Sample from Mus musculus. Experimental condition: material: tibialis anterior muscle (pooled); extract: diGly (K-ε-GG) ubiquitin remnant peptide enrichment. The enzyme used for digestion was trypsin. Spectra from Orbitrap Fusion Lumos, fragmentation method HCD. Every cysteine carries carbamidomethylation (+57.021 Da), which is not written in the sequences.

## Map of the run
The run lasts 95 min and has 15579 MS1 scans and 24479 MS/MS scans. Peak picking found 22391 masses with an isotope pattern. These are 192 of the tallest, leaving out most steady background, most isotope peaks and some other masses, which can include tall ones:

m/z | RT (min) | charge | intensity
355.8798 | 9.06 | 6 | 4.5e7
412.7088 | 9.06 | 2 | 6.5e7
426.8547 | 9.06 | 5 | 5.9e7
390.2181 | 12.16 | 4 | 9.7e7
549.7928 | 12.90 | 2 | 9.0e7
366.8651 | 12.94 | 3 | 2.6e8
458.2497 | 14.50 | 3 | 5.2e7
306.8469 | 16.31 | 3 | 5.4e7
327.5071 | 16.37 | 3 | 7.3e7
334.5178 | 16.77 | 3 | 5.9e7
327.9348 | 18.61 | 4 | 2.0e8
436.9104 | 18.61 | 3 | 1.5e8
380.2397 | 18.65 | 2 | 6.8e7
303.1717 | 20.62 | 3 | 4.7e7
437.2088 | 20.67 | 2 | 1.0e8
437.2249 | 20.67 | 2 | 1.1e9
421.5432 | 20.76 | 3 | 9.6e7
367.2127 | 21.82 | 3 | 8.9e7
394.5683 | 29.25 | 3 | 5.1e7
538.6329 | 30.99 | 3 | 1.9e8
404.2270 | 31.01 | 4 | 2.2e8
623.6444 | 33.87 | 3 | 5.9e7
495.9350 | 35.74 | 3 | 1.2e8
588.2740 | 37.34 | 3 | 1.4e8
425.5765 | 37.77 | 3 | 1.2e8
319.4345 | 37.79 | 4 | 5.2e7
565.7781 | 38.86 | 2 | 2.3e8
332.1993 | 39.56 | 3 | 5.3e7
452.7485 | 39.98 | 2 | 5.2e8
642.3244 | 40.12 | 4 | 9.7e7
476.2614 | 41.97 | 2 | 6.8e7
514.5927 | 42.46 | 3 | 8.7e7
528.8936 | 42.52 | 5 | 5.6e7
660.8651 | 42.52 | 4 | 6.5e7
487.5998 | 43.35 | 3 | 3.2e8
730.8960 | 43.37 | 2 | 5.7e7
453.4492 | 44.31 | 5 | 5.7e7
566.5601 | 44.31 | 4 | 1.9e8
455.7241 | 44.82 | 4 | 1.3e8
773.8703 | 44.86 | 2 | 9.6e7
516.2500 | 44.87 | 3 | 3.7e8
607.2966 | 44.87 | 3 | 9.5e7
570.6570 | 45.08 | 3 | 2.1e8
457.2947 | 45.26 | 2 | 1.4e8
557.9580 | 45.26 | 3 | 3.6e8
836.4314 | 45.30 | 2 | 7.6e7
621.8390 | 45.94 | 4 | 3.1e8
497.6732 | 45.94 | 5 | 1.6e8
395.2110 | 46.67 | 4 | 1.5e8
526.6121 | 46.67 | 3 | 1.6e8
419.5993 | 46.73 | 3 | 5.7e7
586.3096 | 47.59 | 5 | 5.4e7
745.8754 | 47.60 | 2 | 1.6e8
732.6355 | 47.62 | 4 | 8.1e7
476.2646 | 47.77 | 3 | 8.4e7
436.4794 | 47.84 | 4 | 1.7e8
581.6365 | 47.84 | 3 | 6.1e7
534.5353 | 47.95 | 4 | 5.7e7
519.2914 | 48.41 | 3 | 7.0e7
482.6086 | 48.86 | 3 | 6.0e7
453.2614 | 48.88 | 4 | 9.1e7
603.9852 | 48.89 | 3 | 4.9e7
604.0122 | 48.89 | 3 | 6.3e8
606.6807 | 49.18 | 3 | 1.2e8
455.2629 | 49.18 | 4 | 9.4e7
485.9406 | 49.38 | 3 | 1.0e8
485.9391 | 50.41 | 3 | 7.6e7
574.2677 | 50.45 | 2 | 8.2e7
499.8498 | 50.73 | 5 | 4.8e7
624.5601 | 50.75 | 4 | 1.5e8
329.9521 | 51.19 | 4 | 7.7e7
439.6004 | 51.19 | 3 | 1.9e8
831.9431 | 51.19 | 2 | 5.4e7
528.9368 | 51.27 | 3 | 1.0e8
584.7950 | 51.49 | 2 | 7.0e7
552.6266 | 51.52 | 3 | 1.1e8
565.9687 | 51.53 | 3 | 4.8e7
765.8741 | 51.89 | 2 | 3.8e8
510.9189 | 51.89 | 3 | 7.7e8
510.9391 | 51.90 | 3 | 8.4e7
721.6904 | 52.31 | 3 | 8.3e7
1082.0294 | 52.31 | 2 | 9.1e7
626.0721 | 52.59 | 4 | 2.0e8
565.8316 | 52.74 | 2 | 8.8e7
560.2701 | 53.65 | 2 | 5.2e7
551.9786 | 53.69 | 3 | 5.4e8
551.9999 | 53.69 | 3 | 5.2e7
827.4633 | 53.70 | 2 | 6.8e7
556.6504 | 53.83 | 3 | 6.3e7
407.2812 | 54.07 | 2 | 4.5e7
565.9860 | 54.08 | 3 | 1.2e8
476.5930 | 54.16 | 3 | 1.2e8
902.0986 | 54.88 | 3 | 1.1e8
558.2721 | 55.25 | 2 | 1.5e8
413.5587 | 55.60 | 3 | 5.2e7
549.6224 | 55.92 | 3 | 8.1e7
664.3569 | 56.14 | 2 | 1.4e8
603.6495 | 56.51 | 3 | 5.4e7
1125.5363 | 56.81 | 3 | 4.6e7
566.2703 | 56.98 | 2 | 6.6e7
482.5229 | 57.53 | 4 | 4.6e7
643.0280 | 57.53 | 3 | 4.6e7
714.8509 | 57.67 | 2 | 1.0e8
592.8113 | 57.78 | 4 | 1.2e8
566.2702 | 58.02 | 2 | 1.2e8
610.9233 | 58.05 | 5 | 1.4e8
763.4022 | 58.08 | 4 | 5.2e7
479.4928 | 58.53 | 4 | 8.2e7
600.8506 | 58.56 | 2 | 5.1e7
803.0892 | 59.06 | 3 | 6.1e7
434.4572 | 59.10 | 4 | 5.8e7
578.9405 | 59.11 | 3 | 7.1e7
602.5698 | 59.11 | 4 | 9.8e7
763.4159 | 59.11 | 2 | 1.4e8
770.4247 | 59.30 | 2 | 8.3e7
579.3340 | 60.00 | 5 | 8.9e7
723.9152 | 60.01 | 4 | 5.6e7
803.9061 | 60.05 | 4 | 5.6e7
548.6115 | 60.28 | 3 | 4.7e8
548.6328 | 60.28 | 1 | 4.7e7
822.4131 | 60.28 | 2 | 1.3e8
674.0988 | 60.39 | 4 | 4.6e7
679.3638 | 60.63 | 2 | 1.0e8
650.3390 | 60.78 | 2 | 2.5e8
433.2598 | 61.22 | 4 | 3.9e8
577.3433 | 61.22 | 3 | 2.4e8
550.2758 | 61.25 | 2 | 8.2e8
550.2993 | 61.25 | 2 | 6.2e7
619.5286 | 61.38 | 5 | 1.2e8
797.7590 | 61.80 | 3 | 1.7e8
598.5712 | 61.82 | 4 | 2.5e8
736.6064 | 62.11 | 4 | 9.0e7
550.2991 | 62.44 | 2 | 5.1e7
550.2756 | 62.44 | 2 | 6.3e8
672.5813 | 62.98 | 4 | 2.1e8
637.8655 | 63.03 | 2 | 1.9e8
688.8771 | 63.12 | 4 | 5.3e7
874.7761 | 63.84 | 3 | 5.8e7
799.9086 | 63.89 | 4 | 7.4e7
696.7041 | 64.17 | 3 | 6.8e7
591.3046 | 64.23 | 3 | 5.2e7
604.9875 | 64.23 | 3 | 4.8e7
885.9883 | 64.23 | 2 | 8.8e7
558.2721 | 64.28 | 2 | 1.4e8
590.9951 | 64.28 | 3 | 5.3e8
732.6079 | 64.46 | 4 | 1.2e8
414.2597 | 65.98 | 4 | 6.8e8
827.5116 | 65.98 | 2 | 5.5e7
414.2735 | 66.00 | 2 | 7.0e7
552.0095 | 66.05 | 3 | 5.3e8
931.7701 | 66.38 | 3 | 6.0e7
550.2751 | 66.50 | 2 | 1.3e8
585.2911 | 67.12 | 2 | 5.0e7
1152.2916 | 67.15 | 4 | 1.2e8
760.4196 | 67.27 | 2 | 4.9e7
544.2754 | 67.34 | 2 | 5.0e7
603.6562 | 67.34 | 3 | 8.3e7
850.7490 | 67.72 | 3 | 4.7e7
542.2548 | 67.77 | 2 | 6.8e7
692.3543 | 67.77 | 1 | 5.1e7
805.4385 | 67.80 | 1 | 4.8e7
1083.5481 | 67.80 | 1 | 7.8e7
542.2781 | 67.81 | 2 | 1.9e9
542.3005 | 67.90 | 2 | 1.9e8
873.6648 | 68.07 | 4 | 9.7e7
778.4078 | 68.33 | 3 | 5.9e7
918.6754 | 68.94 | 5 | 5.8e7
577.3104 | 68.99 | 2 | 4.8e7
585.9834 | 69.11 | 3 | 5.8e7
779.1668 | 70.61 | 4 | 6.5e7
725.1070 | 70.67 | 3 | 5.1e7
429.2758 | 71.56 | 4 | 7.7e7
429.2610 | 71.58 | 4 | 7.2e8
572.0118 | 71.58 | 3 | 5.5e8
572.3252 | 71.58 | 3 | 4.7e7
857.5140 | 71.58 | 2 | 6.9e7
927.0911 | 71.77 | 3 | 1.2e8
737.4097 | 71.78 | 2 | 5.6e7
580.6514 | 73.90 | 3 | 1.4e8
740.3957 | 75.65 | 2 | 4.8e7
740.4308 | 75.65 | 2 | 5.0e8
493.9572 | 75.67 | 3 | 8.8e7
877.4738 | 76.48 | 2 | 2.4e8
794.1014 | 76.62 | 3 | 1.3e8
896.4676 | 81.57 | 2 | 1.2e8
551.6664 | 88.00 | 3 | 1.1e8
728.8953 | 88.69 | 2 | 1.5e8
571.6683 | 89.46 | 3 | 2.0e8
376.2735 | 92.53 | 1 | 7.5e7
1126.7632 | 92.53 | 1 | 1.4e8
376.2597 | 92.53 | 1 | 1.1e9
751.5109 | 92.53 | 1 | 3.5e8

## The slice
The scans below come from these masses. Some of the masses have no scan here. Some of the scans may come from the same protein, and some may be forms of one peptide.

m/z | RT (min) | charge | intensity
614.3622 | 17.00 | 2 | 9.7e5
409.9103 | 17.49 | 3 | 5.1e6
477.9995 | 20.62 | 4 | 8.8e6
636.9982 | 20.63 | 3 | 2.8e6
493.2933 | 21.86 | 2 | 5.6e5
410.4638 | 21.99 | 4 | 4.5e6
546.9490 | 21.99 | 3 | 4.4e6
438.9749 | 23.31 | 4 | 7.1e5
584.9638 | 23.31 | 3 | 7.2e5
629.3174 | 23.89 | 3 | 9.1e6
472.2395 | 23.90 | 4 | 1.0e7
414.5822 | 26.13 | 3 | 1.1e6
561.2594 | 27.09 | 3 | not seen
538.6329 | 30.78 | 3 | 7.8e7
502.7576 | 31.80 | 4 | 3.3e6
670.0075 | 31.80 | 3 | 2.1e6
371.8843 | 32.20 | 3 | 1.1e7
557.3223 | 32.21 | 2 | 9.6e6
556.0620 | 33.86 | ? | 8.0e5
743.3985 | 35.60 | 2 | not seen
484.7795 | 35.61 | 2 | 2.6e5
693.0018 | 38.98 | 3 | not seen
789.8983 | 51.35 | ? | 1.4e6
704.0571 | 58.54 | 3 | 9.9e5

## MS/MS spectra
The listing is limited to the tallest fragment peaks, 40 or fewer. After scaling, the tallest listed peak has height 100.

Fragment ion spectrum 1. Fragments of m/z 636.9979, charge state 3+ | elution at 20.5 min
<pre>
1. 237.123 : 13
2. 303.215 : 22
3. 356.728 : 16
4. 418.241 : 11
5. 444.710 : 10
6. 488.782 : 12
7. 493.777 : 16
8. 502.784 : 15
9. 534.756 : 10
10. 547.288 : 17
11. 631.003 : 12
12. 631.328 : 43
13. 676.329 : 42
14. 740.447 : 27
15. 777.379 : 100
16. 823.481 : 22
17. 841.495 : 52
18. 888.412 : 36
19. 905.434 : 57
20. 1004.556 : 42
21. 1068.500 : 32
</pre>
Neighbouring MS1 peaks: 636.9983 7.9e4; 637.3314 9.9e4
Possible identities:
1) RVK[GG]ELTYQTEEDRK | 0.99
From: Myosin-4 (Myh4, Q5SX39) (or a close relative)
What each peak is: 303.215 y2, 418.241 y3, 444.710 y7-NH3++, 493.777 b7-H2O++, 502.784 b7++, 534.756 y8++, 547.288 y4, 631.003 prec-H2O+++, 631.328 prec-NH3+++, 676.329 y5, 740.447 b5, 777.379 y6, 823.481 b6-H2O, 841.495 b6, 888.412 y7-NH3, 905.434 y7, 1004.556 b7, 1068.500 y8

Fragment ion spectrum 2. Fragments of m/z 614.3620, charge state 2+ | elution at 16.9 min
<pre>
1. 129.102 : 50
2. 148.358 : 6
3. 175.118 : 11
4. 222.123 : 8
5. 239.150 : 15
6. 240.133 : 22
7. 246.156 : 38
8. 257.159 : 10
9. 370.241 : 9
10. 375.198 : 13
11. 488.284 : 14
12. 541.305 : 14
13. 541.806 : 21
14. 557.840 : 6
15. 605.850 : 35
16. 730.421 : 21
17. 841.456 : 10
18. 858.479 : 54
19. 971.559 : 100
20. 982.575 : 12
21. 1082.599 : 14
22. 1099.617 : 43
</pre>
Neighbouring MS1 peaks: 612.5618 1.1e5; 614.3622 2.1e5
Possible identities:
1) KQIQK[GG]LEAR | 0.50
2) KQLQK[GG]LEAR | 0.50
From: Myosin-4 (Myh4, Q5SX39) (or a close relative)
What each peak is (best match): 175.118 y1, 239.150 b2-H2O, 240.133 b2-NH3, 246.156 y2, 257.159 b2, 370.241 b3, 375.198 y3, 488.284 y4, 541.305 y8-H2O++, 541.806 y8-NH3++, 605.850 prec-NH3++, 730.421 y5, 841.456 y6-NH3, 858.479 y6, 971.559 y7, 982.575 b7, 1082.599 y8-NH3, 1099.617 y8

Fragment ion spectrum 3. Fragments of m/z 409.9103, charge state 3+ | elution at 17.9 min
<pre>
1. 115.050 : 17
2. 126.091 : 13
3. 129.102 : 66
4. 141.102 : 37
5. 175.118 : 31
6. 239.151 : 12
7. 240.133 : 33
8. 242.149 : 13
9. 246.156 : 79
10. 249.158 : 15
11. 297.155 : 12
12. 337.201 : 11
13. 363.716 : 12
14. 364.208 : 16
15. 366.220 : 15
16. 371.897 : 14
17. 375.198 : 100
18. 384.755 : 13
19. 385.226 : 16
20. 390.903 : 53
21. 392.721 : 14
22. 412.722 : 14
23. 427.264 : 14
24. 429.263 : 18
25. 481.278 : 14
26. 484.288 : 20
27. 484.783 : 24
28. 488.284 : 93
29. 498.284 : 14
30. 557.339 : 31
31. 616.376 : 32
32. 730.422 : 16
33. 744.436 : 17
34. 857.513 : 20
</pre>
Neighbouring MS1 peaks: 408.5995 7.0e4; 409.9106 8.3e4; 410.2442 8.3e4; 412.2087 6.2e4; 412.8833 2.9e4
Possible identities:
1) KQIQK[GG]LEAR | 0.50
2) K[GG]QIQKLEAR | 0.25
3) K[GG]QLQKLEAR | 0.25
From: Myosin-4 (Myh4, Q5SX39) (or a close relative)
What each peak is (best match): 175.118 y1, 239.151 b2-H2O, 240.133 b2-NH3, 242.149 int(QI), 246.156 y2, 375.198 y3, 427.264 b6++, 481.278 b4-NH3, 484.288 int(IQK[GG]), 488.284 y4, 730.422 y5

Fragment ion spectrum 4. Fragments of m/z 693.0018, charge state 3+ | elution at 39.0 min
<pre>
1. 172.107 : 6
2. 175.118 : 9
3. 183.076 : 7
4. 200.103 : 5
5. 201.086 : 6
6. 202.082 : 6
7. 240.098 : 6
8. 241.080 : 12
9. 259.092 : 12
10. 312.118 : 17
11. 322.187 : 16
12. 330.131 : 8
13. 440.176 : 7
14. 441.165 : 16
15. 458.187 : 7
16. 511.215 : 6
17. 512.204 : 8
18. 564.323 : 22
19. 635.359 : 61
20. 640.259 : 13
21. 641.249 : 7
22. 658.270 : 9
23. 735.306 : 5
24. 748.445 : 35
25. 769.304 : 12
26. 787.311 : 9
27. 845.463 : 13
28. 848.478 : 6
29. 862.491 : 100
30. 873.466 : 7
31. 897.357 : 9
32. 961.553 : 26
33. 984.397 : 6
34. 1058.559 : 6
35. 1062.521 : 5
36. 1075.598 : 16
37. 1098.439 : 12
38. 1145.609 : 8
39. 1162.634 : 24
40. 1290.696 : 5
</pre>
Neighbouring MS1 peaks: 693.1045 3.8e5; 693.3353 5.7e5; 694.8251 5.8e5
Possible identities:
1) QAEEAEEQSNVNLAK[GG]FR | 0.99
From: Myosin-4 (Myh4, Q5SX39) (or a close relative)
What each peak is: 172.107 a2, 175.118 y1, 183.076 b2-NH3, 200.103 b2, 201.086 int(AE), 202.082 int(SN), 241.080 int(EE-H2O), 259.092 int(EE), 312.118 b3-NH3, 322.187 y2, 330.131 int(AEE), 440.176 b4-H2O, 441.165 b4-NH3, 458.187 b4, 511.215 b5-H2O, 512.204 b5-NH3, 564.323 y3, 635.359 y4, 640.259 b6-H2O, 641.249 b6-NH3, 658.270 b6, 748.445 y5, 769.304 b7-H2O, 787.311 b7, 845.463 y6-NH3, 862.491 y6, 897.357 b8-H2O, 961.553 y7, 984.397 b9-H2O, 1058.559 y8-NH3, 1075.598 y8, 1098.439 b10-H2O, 1145.609 y9-NH3, 1162.634 y9, 1290.696 y10

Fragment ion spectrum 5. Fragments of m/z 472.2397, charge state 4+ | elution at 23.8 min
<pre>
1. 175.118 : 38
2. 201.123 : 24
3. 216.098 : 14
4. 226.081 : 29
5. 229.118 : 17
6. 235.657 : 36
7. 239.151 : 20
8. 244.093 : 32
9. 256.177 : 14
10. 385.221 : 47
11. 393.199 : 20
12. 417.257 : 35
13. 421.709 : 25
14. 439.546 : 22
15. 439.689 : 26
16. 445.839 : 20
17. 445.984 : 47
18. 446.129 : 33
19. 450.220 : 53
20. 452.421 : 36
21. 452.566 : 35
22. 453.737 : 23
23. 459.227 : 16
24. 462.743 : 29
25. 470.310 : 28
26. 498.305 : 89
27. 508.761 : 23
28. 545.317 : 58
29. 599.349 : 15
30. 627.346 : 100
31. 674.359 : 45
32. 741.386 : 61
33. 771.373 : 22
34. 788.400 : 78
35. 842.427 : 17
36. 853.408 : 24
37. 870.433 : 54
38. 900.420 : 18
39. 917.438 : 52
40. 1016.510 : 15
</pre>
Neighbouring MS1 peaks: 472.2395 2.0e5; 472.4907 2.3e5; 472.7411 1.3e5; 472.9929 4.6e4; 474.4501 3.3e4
Possible identities:
1) VRELENEVENEQK[GG]R | 0.99
From: Myosin-4 (Myh4, Q5SX39)
What each peak is: 175.118 y1, 201.123 int(EV-CO), 216.098 int(EN-CO), 226.081 int(EN-H2O), 229.118 int(EV), 239.151 b2-NH3, 244.093 int(EN), 256.177 b2, 385.221 b3, 417.257 y2, 450.220 y6-H2O++, 459.227 y6++, 470.310 a4, 498.305 b4, 508.761 y7++, 545.317 y3, 599.349 a5, 627.346 b5, 674.359 y4, 741.386 b6, 771.373 y5-NH3, 788.400 y5, 853.408 b7-NH3, 870.433 b7, 900.420 y6-NH3, 917.438 y6, 1016.510 y7

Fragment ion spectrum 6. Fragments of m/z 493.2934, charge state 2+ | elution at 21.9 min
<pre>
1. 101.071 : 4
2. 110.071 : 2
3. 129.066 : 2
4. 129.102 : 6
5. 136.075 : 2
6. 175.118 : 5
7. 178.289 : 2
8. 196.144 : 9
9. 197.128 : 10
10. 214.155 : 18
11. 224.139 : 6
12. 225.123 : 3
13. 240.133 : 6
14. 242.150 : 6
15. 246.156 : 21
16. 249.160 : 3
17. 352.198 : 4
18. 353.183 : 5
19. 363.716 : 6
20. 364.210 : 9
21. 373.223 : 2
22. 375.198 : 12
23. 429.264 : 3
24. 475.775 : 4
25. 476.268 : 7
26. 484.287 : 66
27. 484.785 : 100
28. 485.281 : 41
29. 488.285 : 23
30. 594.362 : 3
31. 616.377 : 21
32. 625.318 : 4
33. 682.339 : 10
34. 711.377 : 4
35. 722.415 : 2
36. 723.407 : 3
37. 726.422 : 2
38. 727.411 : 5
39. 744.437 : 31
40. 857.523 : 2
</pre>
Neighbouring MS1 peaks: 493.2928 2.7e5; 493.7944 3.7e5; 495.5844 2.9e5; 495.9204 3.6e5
Possible identities:
1) QIQKLEAR | 0.50
2) QLQKLEAR | 0.50
From: Myosin-4 (Myh4, Q5SX39) (or a close relative)
What each peak is (best match): 101.071 a1, 175.118 y1, 214.155 a2, 224.139 b2-H2O, 225.123 b2-NH3, 242.150 b2, 246.156 y2, 352.198 b3-H2O, 353.183 b3-NH3, 363.716 y6-H2O++, 364.210 y6-NH3++, 375.198 y3, 429.264 y7++, 484.287 prec-H2O++, 488.285 y4, 594.362 b5-NH3, 616.377 y5, 722.415 b6-H2O, 723.407 b6-NH3, 726.422 y6-H2O, 727.411 y6-NH3, 744.437 y6, 857.523 y7

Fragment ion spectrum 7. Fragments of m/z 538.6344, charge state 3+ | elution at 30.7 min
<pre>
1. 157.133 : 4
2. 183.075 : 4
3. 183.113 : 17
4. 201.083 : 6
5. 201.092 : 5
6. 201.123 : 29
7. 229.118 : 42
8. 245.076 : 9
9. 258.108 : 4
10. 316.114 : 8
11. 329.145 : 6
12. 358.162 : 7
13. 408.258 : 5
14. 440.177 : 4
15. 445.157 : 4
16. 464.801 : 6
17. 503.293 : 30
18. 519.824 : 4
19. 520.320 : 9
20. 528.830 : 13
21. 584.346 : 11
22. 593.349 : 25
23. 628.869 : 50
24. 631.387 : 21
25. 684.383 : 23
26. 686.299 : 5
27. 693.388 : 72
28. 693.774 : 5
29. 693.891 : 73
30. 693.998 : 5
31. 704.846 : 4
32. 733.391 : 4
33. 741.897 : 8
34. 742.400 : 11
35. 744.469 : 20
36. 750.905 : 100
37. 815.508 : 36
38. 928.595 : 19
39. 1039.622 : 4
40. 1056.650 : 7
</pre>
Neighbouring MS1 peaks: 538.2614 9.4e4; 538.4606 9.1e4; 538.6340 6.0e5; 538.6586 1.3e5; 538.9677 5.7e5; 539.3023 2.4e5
Possible identities:
1) LDEAEQLALKGGK[GG]K | 0.50
2) LDEAEQIALKGGK[GG]K | 0.50
From: Myosin-4 (Myh4, Q5SX39) (or a close relative)
What each peak is (best match): 201.123 a2, 229.118 b2, 245.076 int(DE), 258.108 int(EQ), 316.114 int(DEA), 329.145 int(AEQ), 358.162 b3, 408.258 y7++, 445.157 int(DEAE), 464.801 y8++, 503.293 y4, 520.320 y9-NH3++, 528.830 y9++, 584.346 y10-H2O++, 593.349 y10++, 628.869 y11++, 631.387 y5, 684.383 y12-H2O++, 686.299 b6, 693.388 y12++, 693.891 y12++ M+1, 741.897 y13-H2O++, 742.400 y13-H2O++ M+1, 744.469 y6, 750.905 y13++, 815.508 y7, 928.595 y8, 1039.622 y9-NH3, 1056.650 y9

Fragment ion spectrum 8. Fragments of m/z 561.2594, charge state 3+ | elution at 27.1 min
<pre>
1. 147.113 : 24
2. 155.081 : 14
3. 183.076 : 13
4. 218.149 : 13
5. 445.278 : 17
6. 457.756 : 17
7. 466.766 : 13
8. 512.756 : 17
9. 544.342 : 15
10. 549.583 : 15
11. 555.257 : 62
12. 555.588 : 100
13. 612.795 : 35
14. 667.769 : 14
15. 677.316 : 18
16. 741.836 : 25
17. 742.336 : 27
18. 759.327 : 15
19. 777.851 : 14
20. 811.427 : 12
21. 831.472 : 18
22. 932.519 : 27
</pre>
Possible identities:
1) QAEEAEEQSNVNLAK with a sodium ion in place of a proton (+21.982 Da); the site is not settled | 0.90
From: Myosin-4 (Myh4, Q5SX39) (or a close relative)
What each peak is: 147.113 y1, 183.076 b2-NH3, 218.149 y2, 445.278 y4, 512.756 y9++, 544.342 y5, 555.257 prec-H2O+++, 555.588 prec-NH3+++, 612.795 y11++, 677.316 y12++, 741.836 y13++, 742.336 y13++ M+1

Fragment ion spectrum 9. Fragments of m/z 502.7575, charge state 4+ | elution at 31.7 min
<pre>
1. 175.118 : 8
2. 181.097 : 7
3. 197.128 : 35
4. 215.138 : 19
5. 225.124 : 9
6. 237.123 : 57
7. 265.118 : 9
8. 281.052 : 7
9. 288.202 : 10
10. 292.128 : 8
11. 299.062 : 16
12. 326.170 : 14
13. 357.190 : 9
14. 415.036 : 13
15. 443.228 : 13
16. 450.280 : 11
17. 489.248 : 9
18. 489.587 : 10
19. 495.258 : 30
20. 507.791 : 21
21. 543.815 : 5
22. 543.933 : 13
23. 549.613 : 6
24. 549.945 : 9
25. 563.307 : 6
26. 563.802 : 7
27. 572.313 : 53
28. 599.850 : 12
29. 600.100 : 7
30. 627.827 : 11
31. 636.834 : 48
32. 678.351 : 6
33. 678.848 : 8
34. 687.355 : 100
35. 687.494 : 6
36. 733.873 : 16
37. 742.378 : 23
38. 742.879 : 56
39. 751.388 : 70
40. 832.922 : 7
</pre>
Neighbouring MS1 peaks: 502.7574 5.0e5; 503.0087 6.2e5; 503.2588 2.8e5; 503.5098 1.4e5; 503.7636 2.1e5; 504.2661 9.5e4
Possible identities:
1) ELTYQTEEDRK[GG]NVLR | 0.99
From: Myosin-4 (Myh4, Q5SX39) (or a close relative)
What each peak is: 175.118 y1, 215.138 a2, 225.124 b2-H2O, 237.123 int(TY-CO), 265.118 int(TY), 288.202 y2, 292.128 int(YQ), 326.170 b3-H2O, 357.190 int(K[GG]N), 450.280 y6++, 507.791 y7++, 563.307 y8-H2O++, 563.802 y8-NH3++, 572.313 y8++, 627.827 y9-H2O++, 636.834 y9++, 678.351 y10-H2O++, 678.848 y10-NH3++, 687.355 y10++, 742.378 y11-H2O++, 742.879 y11-NH3++, 751.388 y11++, 832.922 y12++

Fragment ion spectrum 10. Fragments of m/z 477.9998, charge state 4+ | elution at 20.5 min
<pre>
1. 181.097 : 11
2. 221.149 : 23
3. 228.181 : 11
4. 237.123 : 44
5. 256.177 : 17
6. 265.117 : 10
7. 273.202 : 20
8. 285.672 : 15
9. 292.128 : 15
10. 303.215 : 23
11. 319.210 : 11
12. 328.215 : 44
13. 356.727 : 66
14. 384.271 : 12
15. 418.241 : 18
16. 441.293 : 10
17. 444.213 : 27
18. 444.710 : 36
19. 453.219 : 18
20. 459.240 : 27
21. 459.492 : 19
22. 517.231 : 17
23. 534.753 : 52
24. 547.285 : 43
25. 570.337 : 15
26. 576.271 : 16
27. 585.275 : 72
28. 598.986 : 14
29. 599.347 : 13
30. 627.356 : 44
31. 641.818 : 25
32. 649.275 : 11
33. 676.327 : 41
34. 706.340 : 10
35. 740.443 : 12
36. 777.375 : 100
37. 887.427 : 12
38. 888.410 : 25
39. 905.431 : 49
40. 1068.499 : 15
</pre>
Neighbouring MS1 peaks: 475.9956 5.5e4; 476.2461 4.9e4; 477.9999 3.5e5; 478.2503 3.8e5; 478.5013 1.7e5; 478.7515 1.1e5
The same neutral mass as scan 1, at another charge and at about the same time. Recurring here: scan 1's y2, y3, y4, y5, y6, y7, y8 and y8++.
Possible identities:
1) RVK[GG]ELTYQTEEDRK | 0.99
From: Myosin-4 (Myh4, Q5SX39) (or a close relative)
What each peak is: 228.181 a2, 237.123 int(TY-CO), 256.177 b2, 265.117 int(TY), 292.128 int(YQ), 303.215 y2, 418.241 y3, 444.213 y7-H2O++, 444.710 y7-NH3++, 453.219 y7++, 534.753 y8++, 547.285 y4, 576.271 y9-H2O++, 585.275 y9++, 627.356 b4, 641.818 y10++, 676.327 y5, 706.340 y11++, 740.443 b5, 777.375 y6, 887.427 y7-H2O, 888.410 y7-NH3, 905.431 y7, 1068.499 y8

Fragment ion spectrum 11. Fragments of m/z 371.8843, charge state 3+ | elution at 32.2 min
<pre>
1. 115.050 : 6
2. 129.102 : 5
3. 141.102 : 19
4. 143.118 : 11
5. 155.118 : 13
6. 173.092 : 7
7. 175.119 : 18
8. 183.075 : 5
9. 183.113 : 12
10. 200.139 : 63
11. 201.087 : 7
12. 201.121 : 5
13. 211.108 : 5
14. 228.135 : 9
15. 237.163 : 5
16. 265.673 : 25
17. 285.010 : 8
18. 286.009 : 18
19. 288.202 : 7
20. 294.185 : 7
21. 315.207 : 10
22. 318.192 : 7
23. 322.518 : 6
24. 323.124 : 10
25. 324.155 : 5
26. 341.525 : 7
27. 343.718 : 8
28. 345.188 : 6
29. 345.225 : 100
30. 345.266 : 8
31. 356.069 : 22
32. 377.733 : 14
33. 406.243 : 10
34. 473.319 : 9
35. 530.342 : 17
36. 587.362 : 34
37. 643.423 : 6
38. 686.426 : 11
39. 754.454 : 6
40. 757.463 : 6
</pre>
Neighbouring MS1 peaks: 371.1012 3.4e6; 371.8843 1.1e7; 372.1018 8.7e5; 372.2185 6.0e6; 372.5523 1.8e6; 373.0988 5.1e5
Possible identities:
1) NIEAVK[GG]GLR | 0.99
From: Myosin-4 (Myh4, Q5SX39)
What each peak is: 173.092 int(EA-CO), 175.119 y1, 183.075 int(EA-H2O), 200.139 a2, 201.087 int(EA), 211.108 b2-NH3, 228.135 b2, 288.202 y2, 294.185 y4++, 343.718 y5++, 345.225 y3, 587.362 y4, 686.426 y5, 757.463 y6

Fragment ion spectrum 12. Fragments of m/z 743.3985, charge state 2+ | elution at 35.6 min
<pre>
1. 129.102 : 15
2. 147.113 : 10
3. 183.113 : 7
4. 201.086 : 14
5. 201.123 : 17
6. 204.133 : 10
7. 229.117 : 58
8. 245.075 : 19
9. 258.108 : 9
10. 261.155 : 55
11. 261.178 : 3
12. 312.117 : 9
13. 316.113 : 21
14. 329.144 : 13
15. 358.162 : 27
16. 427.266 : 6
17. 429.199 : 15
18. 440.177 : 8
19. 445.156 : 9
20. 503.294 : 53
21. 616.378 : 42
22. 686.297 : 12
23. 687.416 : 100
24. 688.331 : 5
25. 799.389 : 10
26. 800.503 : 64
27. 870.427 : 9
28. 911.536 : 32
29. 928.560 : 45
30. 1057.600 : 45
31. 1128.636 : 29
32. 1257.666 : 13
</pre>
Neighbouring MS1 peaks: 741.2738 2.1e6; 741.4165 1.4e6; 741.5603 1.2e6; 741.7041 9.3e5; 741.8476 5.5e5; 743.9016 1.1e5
Possible identities:
1) LDEAEQLALK[GG]GGK | 0.50
2) LDEAEQIALK[GG]GGK | 0.50
From: Myosin-4 (Myh4, Q5SX39) (or a close relative)
What each peak is (best match): 129.102 y1-H2O, 147.113 y1, 201.086 int(EA), 201.123 a2, 204.133 y2, 229.117 b2, 245.075 int(DE), 258.108 int(EQ), 261.155 y3, 316.113 int(DEA), 329.144 int(AEQ), 358.162 b3, 427.266 int(ALK[GG]), 429.199 b4, 445.156 int(DEAE), 503.294 y4, 616.378 y5, 686.297 b6, 687.416 y6, 799.389 b7, 800.503 y7, 870.427 b8, 911.536 y8-NH3, 928.560 y8, 1057.600 y9, 1128.636 y10, 1257.666 y11

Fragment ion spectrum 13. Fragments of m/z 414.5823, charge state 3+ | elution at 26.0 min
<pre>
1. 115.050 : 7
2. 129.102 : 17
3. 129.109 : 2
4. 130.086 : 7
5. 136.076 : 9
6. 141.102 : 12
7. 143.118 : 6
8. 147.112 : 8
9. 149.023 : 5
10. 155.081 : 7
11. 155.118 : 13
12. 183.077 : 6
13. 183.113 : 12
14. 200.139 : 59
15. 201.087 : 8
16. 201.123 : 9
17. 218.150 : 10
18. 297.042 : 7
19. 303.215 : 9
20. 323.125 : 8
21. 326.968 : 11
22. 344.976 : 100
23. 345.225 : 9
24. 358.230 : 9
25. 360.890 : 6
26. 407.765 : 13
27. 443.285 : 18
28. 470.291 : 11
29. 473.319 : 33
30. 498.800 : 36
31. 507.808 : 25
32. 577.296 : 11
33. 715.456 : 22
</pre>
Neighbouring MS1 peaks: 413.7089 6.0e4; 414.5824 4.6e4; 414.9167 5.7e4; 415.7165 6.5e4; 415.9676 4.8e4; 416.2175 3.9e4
Compared with scan 11, this peptide measures about 128.09 Da heavier. Moved by the same mass, divided by the ion's charge: that scan's y1 to 303.215 (y2 here), y3 to 473.319 (y4 here), y4 to 715.456 (y5 here), y4++ to 358.230 (y5++ here), y5++ to 407.765 (y6++ here).
Possible identities:
1) NIEAVK[GG]GLRK | 0.99
From: Myosin-4 (Myh4, Q5SX39)
What each peak is: 129.102 y1-H2O, 130.086 y1-NH3, 147.112 y1, 183.077 int(EA-H2O), 200.139 a2, 201.087 int(EA), 303.215 y2, 358.230 y5++, 407.765 y6++, 443.285 y7++, 473.319 y4, 498.800 y8-H2O++, 507.808 y8++, 715.456 y5

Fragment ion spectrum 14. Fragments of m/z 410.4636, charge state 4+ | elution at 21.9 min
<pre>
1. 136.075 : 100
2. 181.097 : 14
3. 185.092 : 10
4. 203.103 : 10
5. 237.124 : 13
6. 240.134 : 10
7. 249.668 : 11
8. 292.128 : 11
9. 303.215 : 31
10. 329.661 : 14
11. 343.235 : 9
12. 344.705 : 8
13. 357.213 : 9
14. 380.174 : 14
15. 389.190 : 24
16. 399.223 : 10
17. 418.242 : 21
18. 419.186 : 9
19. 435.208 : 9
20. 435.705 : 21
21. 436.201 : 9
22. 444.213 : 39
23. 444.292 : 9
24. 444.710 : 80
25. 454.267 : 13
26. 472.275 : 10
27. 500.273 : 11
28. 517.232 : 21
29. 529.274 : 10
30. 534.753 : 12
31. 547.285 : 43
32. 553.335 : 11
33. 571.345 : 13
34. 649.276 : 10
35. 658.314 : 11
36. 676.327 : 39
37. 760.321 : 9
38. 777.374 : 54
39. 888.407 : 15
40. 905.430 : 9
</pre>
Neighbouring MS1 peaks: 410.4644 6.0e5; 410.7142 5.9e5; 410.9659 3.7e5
Against scan 10, the neutral mass is about 270.14 Da lighter. The peaks in common include that scan's y2, y3, y4, y5, y6, y7 and y8++. Shifted by that mass: scan 10's b4 to 357.213 (b3 here).
Possible identities:
1) VKELTYQTEEDRK | 0.99
From: Myosin-4 (Myh4, Q5SX39) (or a close relative)
What each peak is: 136.075 imm Y, 292.128 int(YQ), 303.215 y2, 329.661 y5-H2O++, 357.213 b3, 389.190 y6++, 418.242 y3, 444.213 y7-H2O++, 444.710 y7-NH3++, 472.275 int(KELT), 529.274 y4-H2O, 534.753 y8++, 547.285 y4, 553.335 b5-H2O, 571.345 b5, 658.314 y5-H2O, 676.327 y5, 777.374 y6, 888.407 y7-NH3, 905.430 y7

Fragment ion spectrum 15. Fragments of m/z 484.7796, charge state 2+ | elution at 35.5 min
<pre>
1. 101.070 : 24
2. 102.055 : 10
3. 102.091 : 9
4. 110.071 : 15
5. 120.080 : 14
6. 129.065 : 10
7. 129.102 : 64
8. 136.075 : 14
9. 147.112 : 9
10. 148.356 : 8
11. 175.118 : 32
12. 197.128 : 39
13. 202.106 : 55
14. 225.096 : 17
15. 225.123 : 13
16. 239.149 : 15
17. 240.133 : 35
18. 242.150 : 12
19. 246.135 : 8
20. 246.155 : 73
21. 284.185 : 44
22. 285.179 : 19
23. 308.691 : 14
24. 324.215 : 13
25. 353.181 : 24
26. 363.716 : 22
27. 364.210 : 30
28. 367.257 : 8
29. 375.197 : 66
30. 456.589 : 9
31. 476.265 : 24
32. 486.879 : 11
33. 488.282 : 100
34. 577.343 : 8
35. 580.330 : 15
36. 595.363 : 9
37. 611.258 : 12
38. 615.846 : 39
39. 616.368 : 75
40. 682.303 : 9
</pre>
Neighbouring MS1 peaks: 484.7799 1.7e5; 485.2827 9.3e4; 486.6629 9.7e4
Possible identities:
1) [Gln->pyro-Glu]-QIQKLEAR | 0.50
2) [Gln->pyro-Glu]-QLQKLEAR | 0.50
From: Myosin-4 (Myh4, Q5SX39) (or a close relative)
What each peak is (best match): 101.070 imm Q, 102.055 imm E, 175.118 y1, 197.128 a2, 225.123 b2, 242.150 int(IQ), 246.155 y2, 308.691 y5++, 353.181 b3, 363.716 y6-H2O++, 364.210 y6-NH3++, 375.197 y3, 476.265 prec-NH3++, 488.282 y4, 616.368 y5

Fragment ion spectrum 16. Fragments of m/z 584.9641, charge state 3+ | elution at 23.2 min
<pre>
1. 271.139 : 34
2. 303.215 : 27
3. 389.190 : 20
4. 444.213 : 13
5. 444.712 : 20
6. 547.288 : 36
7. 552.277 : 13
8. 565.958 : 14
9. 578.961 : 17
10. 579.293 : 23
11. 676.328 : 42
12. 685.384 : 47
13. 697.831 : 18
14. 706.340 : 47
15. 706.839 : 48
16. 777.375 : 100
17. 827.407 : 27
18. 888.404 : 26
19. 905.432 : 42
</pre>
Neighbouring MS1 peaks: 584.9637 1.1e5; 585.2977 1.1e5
Compared with scan 14, the neutral mass is about 114.05 Da heavier. The peaks in common include that scan's y2, y4, y5, y6, y6++ and y7. Shifted by that mass: that scan's b5 to 685.384.
Possible identities:
1) VK[GG]ELTYQTEEDRK | 0.99
From: Myosin-4 (Myh4, Q5SX39) (or a close relative)
What each peak is: 303.215 y2, 389.190 y6++, 444.213 y7-H2O++, 444.712 y7-NH3++, 547.288 y4, 578.961 prec-H2O+++, 579.293 prec-NH3+++, 676.328 y5, 685.384 b5, 697.831 y11-NH3++, 706.340 y11++, 706.839 y11++ M+1, 777.375 y6, 827.407 y12++, 888.404 y7-NH3, 905.432 y7

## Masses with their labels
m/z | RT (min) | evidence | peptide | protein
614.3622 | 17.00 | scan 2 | KQIQK[GG]LEAR (I or L uncertain) | Myh4 (or a close relative)
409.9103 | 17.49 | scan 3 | KQIQK[GG]LEAR (site uncertain) | Myh4 (or a close relative)
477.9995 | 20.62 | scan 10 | RVK[GG]ELTYQTEEDRK | Myh4 (or a close relative)
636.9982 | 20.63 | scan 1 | RVK[GG]ELTYQTEEDRK | Myh4 (or a close relative)
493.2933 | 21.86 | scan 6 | QIQKLEAR (I or L uncertain) | Myh4 (or a close relative)
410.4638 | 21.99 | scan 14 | VKELTYQTEEDRK | Myh4 (or a close relative)
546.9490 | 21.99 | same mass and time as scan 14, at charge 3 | VKELTYQTEEDRK | Myh4 (or a close relative)
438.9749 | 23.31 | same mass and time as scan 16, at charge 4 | VK[GG]ELTYQTEEDRK | Myh4 (or a close relative)
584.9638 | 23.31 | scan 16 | VK[GG]ELTYQTEEDRK | Myh4 (or a close relative)
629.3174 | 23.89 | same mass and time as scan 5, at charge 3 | VRELENEVENEQK[GG]R | Myh4
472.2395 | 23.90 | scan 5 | VRELENEVENEQK[GG]R | Myh4
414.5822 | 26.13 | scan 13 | NIEAVK[GG]GLRK | Myh4
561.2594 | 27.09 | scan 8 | QAEEAEEQSNVNLAK + a sodium ion in place of a proton (+21.982 Da) (site open) | Myh4 (or a close relative)
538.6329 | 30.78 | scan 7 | LDEAEQLALKGGK[GG]K (I or L uncertain) | Myh4 (or a close relative)
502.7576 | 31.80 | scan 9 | ELTYQTEEDRK[GG]NVLR | Myh4 (or a close relative)
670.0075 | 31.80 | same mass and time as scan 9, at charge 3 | ELTYQTEEDRK[GG]NVLR | Myh4 (or a close relative)
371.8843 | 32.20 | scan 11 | NIEAVK[GG]GLR | Myh4
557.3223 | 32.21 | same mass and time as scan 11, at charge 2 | NIEAVK[GG]GLR | Myh4
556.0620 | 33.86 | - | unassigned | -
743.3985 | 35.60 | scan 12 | LDEAEQLALK[GG]GGK (I or L uncertain) | Myh4 (or a close relative)
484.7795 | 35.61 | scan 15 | [Gln->pyro-Glu]-QIQKLEAR (I or L uncertain) | Myh4 (or a close relative)
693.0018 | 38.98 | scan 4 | QAEEAEEQSNVNLAK[GG]FR | Myh4 (or a close relative)
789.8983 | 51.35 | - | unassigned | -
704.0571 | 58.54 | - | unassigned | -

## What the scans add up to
- Scans 1, 2, 3, 4, 5, 6, 7, 8, 9, 10, 11, 12, 13, 14, 15 and 16: 12 peptides of Myosin-4 (Myh4, Q5SX39). These scans cover residues 1801-1846, 1850-1867 and 1885-1901 of its 1939 residues. 9 of the peptides could also come from a close relative.